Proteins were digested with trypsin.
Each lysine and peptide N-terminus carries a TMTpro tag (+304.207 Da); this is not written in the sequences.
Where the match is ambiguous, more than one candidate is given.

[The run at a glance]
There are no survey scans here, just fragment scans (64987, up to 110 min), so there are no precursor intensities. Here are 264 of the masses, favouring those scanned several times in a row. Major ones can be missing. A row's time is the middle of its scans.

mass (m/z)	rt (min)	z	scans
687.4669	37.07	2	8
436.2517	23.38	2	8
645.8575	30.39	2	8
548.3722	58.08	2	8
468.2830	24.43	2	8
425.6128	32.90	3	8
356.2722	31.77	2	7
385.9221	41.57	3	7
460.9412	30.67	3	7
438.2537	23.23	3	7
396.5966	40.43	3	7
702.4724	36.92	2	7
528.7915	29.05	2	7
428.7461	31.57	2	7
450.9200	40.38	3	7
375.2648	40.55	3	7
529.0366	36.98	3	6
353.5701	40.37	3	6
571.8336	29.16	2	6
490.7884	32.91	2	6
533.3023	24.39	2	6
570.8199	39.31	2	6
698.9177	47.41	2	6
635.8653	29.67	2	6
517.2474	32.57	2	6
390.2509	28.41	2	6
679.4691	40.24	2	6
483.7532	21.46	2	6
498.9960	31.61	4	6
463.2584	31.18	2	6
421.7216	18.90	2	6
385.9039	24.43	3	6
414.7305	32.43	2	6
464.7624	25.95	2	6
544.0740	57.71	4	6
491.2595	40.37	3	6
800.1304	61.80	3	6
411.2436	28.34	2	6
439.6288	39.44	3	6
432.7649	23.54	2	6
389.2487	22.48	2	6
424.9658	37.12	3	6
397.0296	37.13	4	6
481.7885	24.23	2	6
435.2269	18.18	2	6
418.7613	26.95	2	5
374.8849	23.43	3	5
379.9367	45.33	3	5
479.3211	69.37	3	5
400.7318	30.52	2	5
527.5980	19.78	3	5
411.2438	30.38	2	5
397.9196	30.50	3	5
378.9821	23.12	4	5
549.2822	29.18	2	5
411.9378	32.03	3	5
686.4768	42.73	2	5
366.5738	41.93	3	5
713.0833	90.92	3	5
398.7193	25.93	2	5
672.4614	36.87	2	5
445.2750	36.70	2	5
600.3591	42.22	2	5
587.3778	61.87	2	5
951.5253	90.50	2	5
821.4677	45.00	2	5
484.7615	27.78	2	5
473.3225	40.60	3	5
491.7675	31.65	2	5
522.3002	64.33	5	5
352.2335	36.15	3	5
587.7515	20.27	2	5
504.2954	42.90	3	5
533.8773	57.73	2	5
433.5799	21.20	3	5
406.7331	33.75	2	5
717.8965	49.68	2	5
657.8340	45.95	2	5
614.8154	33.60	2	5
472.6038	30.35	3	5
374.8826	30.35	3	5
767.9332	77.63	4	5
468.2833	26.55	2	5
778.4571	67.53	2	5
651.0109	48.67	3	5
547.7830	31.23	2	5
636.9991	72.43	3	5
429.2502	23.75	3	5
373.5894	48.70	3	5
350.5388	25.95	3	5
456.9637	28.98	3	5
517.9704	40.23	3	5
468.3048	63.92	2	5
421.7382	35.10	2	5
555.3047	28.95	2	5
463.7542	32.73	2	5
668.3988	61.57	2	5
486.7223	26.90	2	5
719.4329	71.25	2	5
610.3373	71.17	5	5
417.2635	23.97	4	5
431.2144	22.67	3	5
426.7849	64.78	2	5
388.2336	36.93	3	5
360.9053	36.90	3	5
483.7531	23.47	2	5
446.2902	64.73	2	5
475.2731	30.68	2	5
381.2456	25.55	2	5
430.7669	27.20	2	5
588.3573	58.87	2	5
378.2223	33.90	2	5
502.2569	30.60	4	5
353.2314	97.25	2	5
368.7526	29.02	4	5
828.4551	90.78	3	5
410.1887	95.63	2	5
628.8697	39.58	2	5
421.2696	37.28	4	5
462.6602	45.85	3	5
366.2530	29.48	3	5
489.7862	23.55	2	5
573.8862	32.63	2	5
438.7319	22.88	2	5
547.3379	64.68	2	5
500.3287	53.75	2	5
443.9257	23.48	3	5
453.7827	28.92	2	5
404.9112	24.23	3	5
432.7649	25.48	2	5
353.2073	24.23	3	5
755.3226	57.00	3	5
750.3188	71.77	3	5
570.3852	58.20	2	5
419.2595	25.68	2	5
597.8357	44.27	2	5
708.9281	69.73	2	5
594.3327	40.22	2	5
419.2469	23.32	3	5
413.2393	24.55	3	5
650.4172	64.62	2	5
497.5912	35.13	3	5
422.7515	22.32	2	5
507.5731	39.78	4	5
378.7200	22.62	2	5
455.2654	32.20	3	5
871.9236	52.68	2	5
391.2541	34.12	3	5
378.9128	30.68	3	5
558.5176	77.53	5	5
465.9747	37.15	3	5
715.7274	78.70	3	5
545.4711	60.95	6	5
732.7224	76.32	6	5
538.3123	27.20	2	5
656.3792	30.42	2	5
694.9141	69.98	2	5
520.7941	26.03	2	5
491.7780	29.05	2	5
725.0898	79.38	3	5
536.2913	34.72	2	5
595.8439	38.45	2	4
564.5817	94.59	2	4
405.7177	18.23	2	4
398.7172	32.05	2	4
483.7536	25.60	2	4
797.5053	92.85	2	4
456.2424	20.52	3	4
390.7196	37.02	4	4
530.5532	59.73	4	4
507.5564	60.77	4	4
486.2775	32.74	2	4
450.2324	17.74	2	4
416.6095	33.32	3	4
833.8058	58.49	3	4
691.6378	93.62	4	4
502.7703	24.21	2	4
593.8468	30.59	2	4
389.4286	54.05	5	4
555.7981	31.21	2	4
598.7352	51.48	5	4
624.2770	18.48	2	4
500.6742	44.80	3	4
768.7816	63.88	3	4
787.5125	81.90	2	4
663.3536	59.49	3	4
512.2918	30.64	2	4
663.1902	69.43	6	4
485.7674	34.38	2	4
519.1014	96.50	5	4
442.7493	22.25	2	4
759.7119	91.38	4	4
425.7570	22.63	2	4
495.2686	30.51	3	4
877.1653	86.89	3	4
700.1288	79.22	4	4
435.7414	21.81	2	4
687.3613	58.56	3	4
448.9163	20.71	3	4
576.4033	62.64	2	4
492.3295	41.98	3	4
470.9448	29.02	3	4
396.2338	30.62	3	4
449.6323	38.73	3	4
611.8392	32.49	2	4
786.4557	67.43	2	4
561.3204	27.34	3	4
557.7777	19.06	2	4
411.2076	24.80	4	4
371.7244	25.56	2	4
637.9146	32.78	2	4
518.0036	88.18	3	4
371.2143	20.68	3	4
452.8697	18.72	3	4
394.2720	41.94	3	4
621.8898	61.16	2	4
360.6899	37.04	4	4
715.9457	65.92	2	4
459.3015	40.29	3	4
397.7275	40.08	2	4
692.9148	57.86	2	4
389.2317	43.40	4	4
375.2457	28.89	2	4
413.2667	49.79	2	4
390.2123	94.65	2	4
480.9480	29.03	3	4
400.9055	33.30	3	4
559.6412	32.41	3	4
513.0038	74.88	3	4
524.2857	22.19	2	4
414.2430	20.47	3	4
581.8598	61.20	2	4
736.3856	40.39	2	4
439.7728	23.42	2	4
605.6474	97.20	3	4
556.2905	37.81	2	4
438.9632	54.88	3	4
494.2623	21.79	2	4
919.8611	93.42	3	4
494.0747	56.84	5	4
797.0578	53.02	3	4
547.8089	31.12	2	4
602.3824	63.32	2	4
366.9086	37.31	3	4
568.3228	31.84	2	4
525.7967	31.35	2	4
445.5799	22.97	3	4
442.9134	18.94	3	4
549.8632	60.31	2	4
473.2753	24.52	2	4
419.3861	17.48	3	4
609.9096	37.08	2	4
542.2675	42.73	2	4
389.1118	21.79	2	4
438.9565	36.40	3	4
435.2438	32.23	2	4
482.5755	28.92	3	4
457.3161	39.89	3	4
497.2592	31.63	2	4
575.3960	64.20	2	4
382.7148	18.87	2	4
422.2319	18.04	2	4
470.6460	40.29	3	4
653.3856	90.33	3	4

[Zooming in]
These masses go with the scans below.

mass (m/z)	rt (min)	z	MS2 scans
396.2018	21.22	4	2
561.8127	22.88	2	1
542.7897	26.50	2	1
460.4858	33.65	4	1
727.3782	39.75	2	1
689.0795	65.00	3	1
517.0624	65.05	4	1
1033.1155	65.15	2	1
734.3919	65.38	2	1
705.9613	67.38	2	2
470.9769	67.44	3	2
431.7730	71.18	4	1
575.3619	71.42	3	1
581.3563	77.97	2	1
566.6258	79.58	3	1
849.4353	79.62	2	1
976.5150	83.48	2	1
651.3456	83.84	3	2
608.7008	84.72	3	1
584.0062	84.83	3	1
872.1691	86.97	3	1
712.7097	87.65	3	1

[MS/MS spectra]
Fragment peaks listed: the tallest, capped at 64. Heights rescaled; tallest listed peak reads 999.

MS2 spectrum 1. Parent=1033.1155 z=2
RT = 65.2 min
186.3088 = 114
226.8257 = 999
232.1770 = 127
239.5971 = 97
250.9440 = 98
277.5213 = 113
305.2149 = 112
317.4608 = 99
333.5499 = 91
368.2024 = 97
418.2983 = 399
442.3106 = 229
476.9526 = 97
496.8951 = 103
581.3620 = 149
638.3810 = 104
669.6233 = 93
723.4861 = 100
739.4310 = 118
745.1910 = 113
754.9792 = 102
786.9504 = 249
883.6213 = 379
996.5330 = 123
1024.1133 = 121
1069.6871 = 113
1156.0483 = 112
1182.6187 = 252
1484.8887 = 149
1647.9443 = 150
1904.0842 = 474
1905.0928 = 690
Best hit: IYGTAWADKK, probability 0.99
Ion assignments:
ion	m/z
y2	883.6213
y4	1069.6871
y8	1484.8887
y9	1647.9443
b1	418.2983
b2	581.3620
b3	638.3810
b4	739.4310
b6	996.5330
b8	1182.6187
p-H2O²⁺	1024.1133
cleaved tag	305.2149

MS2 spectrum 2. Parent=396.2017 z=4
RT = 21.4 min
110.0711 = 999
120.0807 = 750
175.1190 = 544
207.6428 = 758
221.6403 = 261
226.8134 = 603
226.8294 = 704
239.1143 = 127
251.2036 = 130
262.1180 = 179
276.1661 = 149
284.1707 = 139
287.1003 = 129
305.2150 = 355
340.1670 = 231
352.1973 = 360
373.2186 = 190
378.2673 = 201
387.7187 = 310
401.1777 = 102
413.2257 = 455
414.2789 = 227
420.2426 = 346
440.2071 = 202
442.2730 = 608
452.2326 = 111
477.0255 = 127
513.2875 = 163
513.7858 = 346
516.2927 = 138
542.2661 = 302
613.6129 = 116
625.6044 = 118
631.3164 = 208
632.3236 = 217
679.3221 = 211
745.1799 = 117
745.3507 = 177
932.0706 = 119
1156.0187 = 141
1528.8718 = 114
Best hit: HFNAEHQ[Deamidated]HTR, probability 0.99
Ion assignments:
ion	m/z
y1	175.1190
y2	276.1661
y3	413.2257
y4	542.2661
y5	679.3221
y5²⁺	340.1670
y7²⁺	440.2071
b1	442.2730
b1²⁺	221.6403
b3²⁺	352.1973
b4²⁺	387.7187
b5²⁺	452.2326
a1	414.2789
int(HT)	239.1143
int(FN)	262.1180
imm(H)	110.0711
imm(F)	120.0807
cleaved tag	305.2150

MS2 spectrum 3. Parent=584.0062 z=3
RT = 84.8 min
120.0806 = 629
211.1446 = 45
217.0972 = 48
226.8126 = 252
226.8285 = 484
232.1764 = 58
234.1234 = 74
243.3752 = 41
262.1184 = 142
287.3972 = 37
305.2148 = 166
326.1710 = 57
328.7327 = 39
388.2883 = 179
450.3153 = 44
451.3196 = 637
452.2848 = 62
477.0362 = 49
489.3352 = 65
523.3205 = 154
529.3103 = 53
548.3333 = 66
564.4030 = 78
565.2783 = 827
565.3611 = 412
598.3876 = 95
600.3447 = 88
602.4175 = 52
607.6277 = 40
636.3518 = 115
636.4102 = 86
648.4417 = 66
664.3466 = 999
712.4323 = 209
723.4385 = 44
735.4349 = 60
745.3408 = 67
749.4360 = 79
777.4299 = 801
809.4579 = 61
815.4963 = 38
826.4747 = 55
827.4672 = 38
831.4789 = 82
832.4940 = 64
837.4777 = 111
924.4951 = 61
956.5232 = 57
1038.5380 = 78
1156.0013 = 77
Best hit: FALSNLSDFK, probability 0.99
Ion assignments:
ion	m/z
y1	451.3196
y2	598.3876
b1	452.2848
b2	523.3205
b3	636.4102
b4	723.4385
b5	837.4777
imm(F)	120.0806
cleaved tag	305.2148

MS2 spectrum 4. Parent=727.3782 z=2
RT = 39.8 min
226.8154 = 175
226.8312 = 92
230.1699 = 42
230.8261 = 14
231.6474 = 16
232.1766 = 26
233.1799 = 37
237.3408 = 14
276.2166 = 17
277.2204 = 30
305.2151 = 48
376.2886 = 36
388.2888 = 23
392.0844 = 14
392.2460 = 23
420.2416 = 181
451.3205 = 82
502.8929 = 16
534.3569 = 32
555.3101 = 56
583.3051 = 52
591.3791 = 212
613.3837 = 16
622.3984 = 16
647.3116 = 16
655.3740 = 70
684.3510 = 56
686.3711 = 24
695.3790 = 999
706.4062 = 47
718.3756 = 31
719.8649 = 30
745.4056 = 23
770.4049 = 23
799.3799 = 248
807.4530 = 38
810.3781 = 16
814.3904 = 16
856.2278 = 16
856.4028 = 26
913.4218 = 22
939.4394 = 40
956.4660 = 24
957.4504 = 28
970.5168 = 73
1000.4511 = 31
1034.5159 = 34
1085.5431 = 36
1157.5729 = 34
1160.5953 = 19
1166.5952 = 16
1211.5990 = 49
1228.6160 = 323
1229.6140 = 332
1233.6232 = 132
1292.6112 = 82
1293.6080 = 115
Best hit: DYTDGM[Oxidation]K, probability 0.99
Ion assignments:
ion	m/z
y1	451.3205
y3	655.3740
y4	770.4049
y6	1034.5159
b1	420.2416
b2	583.3051
b3	684.3510
b4	799.3799
b5	856.4028
y2-CH4SO	534.3569
y3-CH4SO	591.3791
y4-CH4SO	706.4062
y5-CH4SO	807.4530
y6-CH4SO	970.5168
b6-CH4SO	939.4394
a1	392.2460
a2	555.3101
p-CH4SO²⁺	695.3790
p-H2O²⁺	718.3756
cleaved tag	305.2151

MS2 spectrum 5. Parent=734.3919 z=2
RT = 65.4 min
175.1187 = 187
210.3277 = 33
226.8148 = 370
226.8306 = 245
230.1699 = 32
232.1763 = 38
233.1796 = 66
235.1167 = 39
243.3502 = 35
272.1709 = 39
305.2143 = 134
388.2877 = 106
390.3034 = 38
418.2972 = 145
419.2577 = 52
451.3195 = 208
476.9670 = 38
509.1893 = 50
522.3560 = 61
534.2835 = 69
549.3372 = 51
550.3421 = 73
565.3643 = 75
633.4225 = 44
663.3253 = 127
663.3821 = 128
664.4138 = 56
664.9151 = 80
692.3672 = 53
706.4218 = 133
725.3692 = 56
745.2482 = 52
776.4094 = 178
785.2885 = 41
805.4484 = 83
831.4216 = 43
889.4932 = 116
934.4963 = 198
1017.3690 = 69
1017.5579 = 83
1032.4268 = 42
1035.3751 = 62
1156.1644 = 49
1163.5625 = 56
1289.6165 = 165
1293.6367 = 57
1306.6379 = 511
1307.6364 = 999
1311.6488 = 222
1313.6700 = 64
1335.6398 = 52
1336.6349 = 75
Best hit: NDELLQFER, probability 0.99
Ion assignments:
ion	m/z
y1	175.1187
y5	692.3672
y6	805.4484
y7	934.4963
b1	419.2577
b2	534.2835
b3	663.3253
b4	776.4094
b5	889.4932
b6	1017.5579
cleaved tag	305.2143

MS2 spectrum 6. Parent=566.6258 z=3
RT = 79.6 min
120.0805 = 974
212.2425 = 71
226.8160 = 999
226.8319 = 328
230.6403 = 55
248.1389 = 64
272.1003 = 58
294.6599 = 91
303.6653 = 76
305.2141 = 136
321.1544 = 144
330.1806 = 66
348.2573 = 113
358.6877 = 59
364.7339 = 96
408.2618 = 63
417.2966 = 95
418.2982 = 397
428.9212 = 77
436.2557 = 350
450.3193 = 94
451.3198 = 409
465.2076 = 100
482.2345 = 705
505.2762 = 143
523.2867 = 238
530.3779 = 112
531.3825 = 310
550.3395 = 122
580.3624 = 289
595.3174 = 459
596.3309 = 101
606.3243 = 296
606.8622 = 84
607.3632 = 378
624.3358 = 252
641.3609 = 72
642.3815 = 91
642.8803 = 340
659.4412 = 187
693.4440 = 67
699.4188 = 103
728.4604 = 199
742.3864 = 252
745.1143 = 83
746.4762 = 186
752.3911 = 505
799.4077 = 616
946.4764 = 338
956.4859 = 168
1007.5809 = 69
Best hit: MSTQFGFLGSYR, probability 0.99
Ion assignments:
ion	m/z
y4	482.2345
y5	595.3174
y6	742.3864
y7	799.4077
y8	946.4764
b1	436.2557
b2	523.2867
b3	624.3358
b4	752.3911
b6	956.4859
y2-NH3	321.1544
y4-NH3	465.2076
b2-H2O	505.2762
b3-H2O	606.3243
a1	408.2618
imm(F)	120.0805
cleaved tag	305.2141

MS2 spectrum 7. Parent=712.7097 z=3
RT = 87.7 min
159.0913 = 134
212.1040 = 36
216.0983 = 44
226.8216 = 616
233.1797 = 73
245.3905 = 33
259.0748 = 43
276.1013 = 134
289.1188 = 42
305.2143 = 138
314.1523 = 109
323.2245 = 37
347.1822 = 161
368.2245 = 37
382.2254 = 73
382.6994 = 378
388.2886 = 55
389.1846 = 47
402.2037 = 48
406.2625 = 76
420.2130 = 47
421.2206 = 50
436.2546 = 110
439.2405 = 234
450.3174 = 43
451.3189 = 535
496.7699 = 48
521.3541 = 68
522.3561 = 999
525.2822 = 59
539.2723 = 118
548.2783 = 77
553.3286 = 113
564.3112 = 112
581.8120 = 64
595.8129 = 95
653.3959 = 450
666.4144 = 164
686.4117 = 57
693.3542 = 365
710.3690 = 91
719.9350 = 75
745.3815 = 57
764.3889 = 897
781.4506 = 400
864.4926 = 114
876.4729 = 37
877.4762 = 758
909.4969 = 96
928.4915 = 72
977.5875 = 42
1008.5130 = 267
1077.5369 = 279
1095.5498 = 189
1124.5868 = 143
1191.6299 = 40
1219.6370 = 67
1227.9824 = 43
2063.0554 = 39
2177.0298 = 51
Best hit: MQEALMSLM[Oxidation]QMAK, probability 0.99
Ion assignments:
ion	m/z
y1	451.3189
y2	522.3561
y3	653.3959
y4	781.4506
y5	928.4915
b1	436.2546
b2	564.3112
b3	693.3542
b4	764.3889
b5	877.4762
b6	1008.5130
b7	1095.5498
y5-CH4SO	864.4926
b7-H2O	1077.5369
int(M[Oxidation]Q)	276.1013
int(LM[Oxidation]Q)	389.1846
cleaved tag	305.2143

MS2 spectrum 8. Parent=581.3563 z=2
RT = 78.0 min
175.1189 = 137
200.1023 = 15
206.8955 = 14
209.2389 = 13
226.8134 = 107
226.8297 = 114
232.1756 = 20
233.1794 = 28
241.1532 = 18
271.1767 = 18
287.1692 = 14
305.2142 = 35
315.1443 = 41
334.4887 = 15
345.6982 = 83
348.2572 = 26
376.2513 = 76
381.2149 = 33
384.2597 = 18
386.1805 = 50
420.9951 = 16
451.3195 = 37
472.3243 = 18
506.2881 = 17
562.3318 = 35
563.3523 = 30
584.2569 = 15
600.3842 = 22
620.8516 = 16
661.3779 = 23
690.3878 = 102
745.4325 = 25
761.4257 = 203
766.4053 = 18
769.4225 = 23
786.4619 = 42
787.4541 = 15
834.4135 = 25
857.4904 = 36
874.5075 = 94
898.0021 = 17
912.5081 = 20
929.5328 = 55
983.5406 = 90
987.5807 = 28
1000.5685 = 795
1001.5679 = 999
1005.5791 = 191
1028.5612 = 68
Best hit: AWQALLR, probability 0.99
Ion assignments:
ion	m/z
y1	175.1189
y4	472.3243
y5	600.3842
y6	786.4619
b1	376.2513
b2	562.3318
b3	690.3878
b4	761.4257
b5	874.5075
y2-NH3	271.1767
y3-NH3	384.2597
b5-NH3	857.4904
a1	348.2572
int(WQA)	386.1805
cleaved tag	305.2142

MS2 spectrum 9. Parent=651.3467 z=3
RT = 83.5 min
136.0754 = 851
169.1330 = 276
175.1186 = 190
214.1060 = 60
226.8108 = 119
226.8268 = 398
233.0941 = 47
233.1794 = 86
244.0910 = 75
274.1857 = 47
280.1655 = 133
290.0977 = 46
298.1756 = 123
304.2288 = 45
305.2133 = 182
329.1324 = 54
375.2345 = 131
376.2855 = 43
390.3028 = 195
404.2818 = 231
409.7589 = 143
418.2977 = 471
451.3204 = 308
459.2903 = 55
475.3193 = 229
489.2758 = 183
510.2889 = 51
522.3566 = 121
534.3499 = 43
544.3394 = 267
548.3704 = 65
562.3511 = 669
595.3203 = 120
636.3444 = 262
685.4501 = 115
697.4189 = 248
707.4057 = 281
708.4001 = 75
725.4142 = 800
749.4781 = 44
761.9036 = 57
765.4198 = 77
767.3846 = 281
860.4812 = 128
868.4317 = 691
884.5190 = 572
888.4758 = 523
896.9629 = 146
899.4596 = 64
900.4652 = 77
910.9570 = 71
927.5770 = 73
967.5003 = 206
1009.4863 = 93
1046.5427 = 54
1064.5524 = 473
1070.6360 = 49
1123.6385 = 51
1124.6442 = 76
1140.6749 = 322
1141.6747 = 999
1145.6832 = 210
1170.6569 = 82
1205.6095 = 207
Best hit: VASYYPVTMFSQVR, probability 0.99
Ion assignments:
ion	m/z
y1	175.1186
y2	274.1857
y4	489.2758
y5	636.3444
y6	767.3846
y7	868.4317
y8	967.5003
y9	1064.5524
b1	404.2818
b2	475.3193
b3	562.3511
b4	725.4142
b5	888.4758
y9-H2O	1046.5427
b3-H2O	544.3394
b4-H2O	707.4057
a1	376.2855
a3	534.3499
a4	697.4189
a5	860.4812
int(TM)	233.0941
int(PVT-H2O)	280.1655
int(PVT)	298.1756
imm(Y)	136.0754
cleaved tag	305.2133

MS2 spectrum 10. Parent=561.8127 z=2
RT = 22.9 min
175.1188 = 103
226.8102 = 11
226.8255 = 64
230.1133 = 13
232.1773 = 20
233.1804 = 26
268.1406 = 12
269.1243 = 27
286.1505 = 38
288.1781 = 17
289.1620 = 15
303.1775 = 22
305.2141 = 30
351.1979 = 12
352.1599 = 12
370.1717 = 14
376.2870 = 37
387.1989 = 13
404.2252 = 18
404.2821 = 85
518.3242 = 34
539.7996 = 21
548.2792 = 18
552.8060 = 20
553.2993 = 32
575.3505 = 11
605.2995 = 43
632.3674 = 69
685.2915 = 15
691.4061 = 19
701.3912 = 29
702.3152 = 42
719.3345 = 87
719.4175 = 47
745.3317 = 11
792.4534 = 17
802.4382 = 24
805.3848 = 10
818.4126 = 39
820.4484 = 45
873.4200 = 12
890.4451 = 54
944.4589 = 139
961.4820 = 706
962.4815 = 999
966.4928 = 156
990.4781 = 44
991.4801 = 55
Best hit: VNGGSTQR, probability 0.99
Ion assignments:
ion	m/z
y1	175.1188
y2	303.1775
y3	404.2252
y5	548.2792
y6	605.2995
b1	404.2821
b2	518.3242
b3	575.3505
b4	632.3674
b6	820.4484
y2-NH3	286.1505
y3-NH3	387.1989
y7-NH3	702.3152
b5-H2O	701.3912
b6-H2O	802.4382
a1	376.2870
a6	792.4534
p-H2O²⁺	552.8060
p-NH3²⁺	553.2993
cleaved tag	305.2141

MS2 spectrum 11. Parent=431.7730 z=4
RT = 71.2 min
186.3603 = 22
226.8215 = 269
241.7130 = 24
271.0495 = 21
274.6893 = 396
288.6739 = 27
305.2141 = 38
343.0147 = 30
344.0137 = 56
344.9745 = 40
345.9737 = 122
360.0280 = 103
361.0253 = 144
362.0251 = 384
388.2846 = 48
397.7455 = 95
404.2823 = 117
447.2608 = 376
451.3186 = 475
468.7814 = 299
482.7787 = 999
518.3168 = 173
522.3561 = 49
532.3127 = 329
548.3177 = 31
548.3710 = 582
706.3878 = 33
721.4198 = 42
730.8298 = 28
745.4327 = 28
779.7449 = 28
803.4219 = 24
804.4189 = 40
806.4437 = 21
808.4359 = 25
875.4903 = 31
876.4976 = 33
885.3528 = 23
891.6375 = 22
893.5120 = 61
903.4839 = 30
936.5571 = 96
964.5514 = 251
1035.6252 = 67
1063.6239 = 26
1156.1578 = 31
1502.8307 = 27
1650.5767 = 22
Best hit: RDFVAAVLPK, probability 0.99
Ion assignments:
ion	m/z
y1	451.3186
y2	548.3710
y2²⁺	274.6893
b2²⁺	288.6739
b5	893.5120
b5²⁺	447.2608
b6	964.5514
b6²⁺	482.7787
b7	1063.6239
b7²⁺	532.3127
b3-NH3	706.3878
a6	936.5571
a7	1035.6252
cleaved tag	305.2141

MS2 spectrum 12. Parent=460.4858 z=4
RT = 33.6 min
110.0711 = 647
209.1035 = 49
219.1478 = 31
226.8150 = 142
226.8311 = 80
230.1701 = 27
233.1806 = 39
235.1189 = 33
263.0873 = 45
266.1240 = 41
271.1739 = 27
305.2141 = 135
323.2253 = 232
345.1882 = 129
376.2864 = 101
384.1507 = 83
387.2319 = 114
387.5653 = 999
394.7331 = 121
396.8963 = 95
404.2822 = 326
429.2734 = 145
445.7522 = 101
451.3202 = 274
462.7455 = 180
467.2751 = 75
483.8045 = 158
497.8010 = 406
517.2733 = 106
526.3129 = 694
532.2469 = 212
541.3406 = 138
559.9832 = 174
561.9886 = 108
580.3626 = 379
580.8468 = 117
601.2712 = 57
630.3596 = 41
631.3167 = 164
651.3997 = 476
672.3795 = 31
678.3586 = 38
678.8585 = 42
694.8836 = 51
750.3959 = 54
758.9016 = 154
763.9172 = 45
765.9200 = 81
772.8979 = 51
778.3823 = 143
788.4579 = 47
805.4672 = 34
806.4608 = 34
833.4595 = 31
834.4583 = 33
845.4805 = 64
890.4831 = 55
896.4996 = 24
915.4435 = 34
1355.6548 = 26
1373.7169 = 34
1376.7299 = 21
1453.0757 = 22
Best hit: VHPGNDHFVQNDR, probability 0.99
Ion assignments:
ion	m/z
y4	532.2469
y5	631.3167
y6	778.3823
y7	915.4435
y10²⁺	601.2712
b1	404.2822
b2	541.3406
b2²⁺	271.1739
b6²⁺	462.7455
a1	376.2864
int(PGND)	384.1507
imm(H)	110.0711
cleaved tag	305.2141

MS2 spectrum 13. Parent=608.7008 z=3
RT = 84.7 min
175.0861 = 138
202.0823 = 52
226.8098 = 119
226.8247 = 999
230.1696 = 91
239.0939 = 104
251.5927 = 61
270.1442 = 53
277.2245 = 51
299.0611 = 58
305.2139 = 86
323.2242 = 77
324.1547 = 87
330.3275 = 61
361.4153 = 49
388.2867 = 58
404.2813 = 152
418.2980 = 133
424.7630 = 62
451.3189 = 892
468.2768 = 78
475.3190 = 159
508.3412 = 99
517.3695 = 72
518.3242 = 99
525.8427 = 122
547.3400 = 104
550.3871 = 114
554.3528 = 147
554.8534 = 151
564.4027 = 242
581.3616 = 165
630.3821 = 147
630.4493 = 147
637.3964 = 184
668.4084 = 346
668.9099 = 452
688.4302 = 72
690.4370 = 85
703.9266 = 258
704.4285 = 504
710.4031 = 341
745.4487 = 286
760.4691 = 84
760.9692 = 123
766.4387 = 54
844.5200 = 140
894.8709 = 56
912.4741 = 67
Best hit: VNLGGVTLEWK, probability 0.99
Ion assignments:
ion	m/z
y1	451.3189
y2	637.3964
y3	766.4387
b1	404.2813
b2	518.3242
b4	688.4302
b5	745.4487
b6	844.5200
cleaved tag	305.2139

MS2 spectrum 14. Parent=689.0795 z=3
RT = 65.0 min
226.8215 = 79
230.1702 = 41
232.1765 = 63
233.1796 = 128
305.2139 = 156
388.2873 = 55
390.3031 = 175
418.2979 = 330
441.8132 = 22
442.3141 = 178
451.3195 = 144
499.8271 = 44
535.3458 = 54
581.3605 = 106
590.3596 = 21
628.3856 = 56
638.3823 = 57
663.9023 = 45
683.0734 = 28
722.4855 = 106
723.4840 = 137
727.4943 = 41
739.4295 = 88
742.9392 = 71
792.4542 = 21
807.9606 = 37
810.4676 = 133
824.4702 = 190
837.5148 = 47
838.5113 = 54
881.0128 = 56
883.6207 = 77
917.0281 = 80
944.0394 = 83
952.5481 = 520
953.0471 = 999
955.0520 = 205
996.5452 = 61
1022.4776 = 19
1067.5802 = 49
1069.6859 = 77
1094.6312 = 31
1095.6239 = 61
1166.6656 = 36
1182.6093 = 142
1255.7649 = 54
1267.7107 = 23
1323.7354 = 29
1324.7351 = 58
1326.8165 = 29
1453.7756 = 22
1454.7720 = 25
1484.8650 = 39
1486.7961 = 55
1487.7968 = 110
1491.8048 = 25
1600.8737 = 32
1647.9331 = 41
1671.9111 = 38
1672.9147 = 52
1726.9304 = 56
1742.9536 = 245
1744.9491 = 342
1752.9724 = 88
Same neutral mass as scan 1, at another charge and at about the same time. Shared peaks include scan 1's b3, b4, b6, b8, y2, y4, y8 and y9.
Best hit: IYGTAWADKK, probability 0.99
Ion assignments:
ion	m/z
y1	451.3195
y2	883.6207
y2²⁺	442.3141
y3²⁺	499.8271
y4	1069.6859
y4²⁺	535.3458
y5	1255.7649
y5²⁺	628.3856
y6²⁺	663.9023
y8	1484.8650
y8²⁺	742.9392
y9	1647.9331
y9²⁺	824.4702
b1	418.2979
b2	581.3605
b3	638.3823
b4	739.4295
b5	810.4676
b6	996.5452
b7	1067.5802
b8	1182.6093
b9²⁺	807.9606
b5-H2O	792.4542
a1	390.3031
p-H2O³⁺	683.0734
cleaved tag	305.2139

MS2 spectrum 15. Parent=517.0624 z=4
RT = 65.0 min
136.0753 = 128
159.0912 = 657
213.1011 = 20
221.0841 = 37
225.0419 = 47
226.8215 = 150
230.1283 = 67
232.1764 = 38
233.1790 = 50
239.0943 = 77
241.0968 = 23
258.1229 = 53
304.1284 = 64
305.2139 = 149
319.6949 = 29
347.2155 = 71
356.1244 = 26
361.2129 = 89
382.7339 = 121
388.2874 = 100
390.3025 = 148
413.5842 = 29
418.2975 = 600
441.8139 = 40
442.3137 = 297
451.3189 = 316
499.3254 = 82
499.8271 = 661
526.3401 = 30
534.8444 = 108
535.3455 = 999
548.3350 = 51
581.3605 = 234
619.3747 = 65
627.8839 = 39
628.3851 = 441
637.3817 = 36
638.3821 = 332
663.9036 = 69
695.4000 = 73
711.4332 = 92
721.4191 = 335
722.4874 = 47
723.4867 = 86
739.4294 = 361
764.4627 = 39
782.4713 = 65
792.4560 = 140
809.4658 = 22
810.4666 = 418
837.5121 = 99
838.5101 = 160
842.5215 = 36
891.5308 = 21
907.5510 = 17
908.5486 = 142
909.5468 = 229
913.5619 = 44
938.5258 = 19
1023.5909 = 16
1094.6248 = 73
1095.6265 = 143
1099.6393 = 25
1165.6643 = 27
Same neutral mass as scan 14, in a different charge state and at about the same time. The peaks in common include scan 14's b4, b5, y1, y2²⁺, y3²⁺, y4²⁺, y5²⁺ and y6²⁺.
Best hit: IYGTAWADKK, probability 0.99
Ion assignments:
ion	m/z
y1	451.3189
y2²⁺	442.3137
y3²⁺	499.8271
y4²⁺	535.3455
y5²⁺	628.3851
y6²⁺	663.9036
b1	418.2975
b2	581.3605
b3	638.3821
b4	739.4294
b5	810.4666
y4-H2O²⁺	526.3401
y5-H2O²⁺	619.3747
b4-H2O	721.4191
b5-H2O	792.4560
a1	390.3025
a4	711.4332
a5	782.4713
int(AW-CO)	230.1283
int(AW)	258.1229
int(DK)	548.3350
imm(Y)	136.0753
imm(W)	159.0912
cleaved tag	305.2139

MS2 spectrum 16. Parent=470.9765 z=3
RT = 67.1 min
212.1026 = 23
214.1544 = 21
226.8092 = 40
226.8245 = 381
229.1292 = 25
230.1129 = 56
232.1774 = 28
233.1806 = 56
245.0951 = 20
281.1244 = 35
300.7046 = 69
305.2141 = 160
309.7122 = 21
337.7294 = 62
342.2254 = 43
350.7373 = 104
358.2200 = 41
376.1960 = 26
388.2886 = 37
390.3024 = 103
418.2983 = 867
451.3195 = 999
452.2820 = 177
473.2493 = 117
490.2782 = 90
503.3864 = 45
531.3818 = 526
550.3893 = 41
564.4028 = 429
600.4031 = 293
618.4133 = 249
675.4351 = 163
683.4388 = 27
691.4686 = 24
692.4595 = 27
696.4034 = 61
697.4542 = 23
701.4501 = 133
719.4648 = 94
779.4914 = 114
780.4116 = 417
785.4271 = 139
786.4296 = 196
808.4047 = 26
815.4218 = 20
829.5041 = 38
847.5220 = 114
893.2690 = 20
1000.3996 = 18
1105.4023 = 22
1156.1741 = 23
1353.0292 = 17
Best hit: LISTQLK, probability 0.99
Ion assignments:
ion	m/z
y1	451.3195
y2	564.4028
y3	692.4595
b1	418.2983
b2	531.3818
b3	618.4133
b4	719.4648
b5	847.5220
y3-NH3	675.4351
b3-H2O	600.4031
b4-H2O	701.4501
b5-H2O	829.5041
a1	390.3024
a2	503.3864
a4	691.4686
int(TQ-H2O)	212.1026
int(TQ)	230.1129
cleaved tag	305.2141

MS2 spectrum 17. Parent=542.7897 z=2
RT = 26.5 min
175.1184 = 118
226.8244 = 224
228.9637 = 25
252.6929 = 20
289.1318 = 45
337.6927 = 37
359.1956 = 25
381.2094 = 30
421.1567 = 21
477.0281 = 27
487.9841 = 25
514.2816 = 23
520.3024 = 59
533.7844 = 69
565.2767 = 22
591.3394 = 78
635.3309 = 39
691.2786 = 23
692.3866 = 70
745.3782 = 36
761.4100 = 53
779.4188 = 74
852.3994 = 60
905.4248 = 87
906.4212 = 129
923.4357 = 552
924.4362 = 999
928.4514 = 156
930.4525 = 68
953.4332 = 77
Best hit: SQATSMR, probability 0.85
Ion assignments:
ion	m/z
y1	175.1184
y5	565.2767
b2	520.3024
b3	591.3394
b4	692.3866
b5	779.4188
y2-NH3	289.1318
b5-H2O	761.4100
p-H2O²⁺	533.7844

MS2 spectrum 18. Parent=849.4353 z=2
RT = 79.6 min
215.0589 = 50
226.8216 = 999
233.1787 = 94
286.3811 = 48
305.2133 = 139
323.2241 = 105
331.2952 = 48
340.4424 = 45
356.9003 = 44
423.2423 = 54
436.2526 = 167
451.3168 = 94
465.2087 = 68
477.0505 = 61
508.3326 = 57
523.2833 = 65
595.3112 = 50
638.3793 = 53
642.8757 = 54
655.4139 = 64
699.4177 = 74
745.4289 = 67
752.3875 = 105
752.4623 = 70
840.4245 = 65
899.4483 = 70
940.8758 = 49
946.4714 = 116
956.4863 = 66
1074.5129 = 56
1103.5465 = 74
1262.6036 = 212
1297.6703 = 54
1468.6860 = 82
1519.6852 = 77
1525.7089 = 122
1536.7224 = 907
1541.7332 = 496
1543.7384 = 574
The same neutral mass as scan 6, in a different charge state and at about the same time. The peaks in common include that scan's b1, b2, b4, b6, y5 and y8.
Best hit: MSTQFGFLGSYR, probability 0.99
Ion assignments:
ion	m/z
y5	595.3112
y8	946.4714
y9	1074.5129
y11	1262.6036
b1	436.2526
b2	523.2833
b4	752.3875
b5	899.4483
b6	956.4863
b7	1103.5465
y4-NH3	465.2087
p-H2O²⁺	840.4245
cleaved tag	305.2133

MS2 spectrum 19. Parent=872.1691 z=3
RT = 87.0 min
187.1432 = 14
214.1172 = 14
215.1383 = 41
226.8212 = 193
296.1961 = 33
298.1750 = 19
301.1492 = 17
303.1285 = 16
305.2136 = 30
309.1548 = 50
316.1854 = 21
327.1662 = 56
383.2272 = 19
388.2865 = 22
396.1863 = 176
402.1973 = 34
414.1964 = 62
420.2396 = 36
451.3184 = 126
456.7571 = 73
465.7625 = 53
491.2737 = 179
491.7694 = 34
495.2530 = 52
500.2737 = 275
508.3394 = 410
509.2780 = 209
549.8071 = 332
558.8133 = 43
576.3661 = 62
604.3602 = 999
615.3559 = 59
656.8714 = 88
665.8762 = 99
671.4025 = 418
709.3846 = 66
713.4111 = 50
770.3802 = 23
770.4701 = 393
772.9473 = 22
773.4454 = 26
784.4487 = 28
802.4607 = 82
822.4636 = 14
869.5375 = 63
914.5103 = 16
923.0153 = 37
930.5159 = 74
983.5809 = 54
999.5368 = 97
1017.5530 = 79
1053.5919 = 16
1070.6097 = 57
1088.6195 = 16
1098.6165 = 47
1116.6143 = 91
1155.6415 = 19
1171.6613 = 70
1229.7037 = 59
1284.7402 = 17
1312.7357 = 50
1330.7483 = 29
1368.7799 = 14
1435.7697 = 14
Best hit: DAIPTQSVLTITSNVVYGK, probability 0.99
Ion assignments:
ion	m/z
y1	451.3184
y2	508.3394
y3	671.4025
y4	770.4701
y5	869.5375
y6	983.5809
y7	1070.6097
y8	1171.6613
y9	1284.7402
b1	420.2396
b2	491.2737
b3	604.3602
b5	802.4607
b6	930.5159
b7	1017.5530
b8	1116.6143
b9	1229.7037
b10	1330.7483
y7-NH3	1053.5919
b5-H2O	784.4487
b7-H2O	999.5368
b8-H2O	1098.6165
b10-H2O	1312.7357
a3	576.3661
a8	1088.6195
int(LT-CO)	187.1432
int(NV)	214.1172
int(LT)	215.1383
int(TIT-H2O)	298.1750
int(SNV)	301.1492
int(TSN)	303.1285
int(PTQ-H2O)	309.1548
int(TIT)	316.1854
int(PTQ)	327.1662
int(AIPT)	383.2272
int(TSNV)	402.1973
int(PTQS)	414.1964
cleaved tag	305.2136

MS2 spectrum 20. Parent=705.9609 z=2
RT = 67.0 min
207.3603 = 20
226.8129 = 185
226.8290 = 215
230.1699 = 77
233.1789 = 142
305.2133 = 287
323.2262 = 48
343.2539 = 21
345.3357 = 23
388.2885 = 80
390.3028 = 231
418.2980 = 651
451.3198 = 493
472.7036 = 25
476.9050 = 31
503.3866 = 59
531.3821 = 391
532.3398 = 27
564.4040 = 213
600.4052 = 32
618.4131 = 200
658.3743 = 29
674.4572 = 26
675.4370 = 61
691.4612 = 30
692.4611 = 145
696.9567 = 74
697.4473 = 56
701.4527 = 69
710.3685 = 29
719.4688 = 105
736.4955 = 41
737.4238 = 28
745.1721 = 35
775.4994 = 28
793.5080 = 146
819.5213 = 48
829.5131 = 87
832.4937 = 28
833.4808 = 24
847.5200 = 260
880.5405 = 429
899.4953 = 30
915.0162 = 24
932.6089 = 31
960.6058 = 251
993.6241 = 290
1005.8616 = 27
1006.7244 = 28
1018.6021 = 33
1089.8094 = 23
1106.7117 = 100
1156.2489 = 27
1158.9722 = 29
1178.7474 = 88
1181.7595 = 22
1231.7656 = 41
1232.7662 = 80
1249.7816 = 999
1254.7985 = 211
Same neutral mass as scan 16, in a different charge state and at about the same time. Shared peaks include scan 16's b1, b2, b3, b5, y1, y2 and y3.
Best hit: LISTQLK, probability 0.99
Ion assignments:
ion	m/z
y1	451.3198
y2	564.4040
y3	692.4611
y4	793.5080
y5	880.5405
y6	993.6241
b1	418.2980
b2	531.3821
b3	618.4131
b5	847.5200
b6	960.6058
y3-NH3	675.4370
y4-H2O	775.4994
b3-H2O	600.4052
b4-H2O	701.4527
b5-H2O	829.5131
a1	390.3028
a2	503.3866
a5	819.5213
a6	932.6089
p-H2O²⁺	696.9567
p-NH3²⁺	697.4473
cleaved tag	305.2133

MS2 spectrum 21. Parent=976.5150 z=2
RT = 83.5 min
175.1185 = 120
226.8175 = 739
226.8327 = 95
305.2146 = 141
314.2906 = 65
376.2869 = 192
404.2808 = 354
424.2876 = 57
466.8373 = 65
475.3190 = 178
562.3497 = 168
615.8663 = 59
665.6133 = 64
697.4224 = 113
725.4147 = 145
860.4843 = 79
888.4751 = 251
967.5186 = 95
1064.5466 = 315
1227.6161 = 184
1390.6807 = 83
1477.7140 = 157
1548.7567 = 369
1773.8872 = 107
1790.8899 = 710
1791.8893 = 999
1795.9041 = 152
Same neutral mass as scan 9, at another charge and at about the same time. Shared peaks include scan 9's b1, b2, b3, b4, b5, y1 and y9.
Best hit: VASYYPVTMFSQVR, probability 0.99
Ion assignments:
ion	m/z
y1	175.1185
y9	1064.5466
y10	1227.6161
y11	1390.6807
y12	1477.7140
y13	1548.7567
b1	404.2808
b2	475.3190
b3	562.3497
b4	725.4147
b5	888.4751
a1	376.2869
a4	697.4224
a5	860.4843
cleaved tag	305.2146

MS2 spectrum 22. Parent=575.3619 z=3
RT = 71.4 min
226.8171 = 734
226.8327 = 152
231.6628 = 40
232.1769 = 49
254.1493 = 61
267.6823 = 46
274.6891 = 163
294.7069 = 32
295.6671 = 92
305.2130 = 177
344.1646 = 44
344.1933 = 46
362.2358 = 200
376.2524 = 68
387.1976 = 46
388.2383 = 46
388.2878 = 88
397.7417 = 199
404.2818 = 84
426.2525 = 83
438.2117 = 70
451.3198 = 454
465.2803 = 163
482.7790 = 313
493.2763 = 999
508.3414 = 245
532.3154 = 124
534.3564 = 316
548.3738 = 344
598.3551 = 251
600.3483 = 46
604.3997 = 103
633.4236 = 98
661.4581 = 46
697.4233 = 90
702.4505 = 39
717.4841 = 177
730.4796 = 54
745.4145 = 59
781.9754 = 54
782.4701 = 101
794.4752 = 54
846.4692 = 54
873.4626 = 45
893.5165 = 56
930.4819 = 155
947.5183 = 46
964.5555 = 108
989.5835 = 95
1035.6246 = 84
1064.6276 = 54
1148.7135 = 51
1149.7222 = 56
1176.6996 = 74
Same neutral mass as scan 11, at another charge and at about the same time. Shared peaks include scan 11's b5, b6, b6²⁺, b7²⁺, y1, y2 and y2²⁺.
Best hit: RDFVAAVLPK, probability 0.98
Ion assignments:
ion	m/z
y1	451.3198
y2	548.3738
y2²⁺	274.6891
y3	661.4581
b5	893.5165
b6	964.5555
b6²⁺	482.7790
b7²⁺	532.3154
b8	1176.6996
b6-NH3	947.5183
a8	1148.7135
cleaved tag	305.2130
a8 13C	1149.7222

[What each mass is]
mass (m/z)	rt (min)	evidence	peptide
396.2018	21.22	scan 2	HFNAEHQ[Deamidated]HTR
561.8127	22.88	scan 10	VNGGSTQR
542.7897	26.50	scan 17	SQATSMR
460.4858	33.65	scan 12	VHPGNDHFVQNDR
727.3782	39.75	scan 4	DYTDGM[Oxidation]K
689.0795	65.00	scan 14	IYGTAWADKK
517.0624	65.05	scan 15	IYGTAWADKK
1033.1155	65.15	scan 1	IYGTAWADKK
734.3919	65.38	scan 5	NDELLQFER
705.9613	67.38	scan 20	LISTQLK
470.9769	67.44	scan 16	LISTQLK
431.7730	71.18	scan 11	RDFVAAVLPK
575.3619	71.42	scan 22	RDFVAAVLPK
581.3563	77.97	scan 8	AWQALLR
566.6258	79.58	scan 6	MSTQFGFLGSYR
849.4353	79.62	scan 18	MSTQFGFLGSYR
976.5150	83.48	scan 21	VASYYPVTMFSQVR
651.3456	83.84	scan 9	VASYYPVTMFSQVR
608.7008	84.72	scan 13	VNLGGVTLEWK
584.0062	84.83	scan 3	FALSNLSDFK
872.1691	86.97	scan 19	DAIPTQSVLTITSNVVYGK
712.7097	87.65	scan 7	MQEALMSLM[Oxidation]QMAK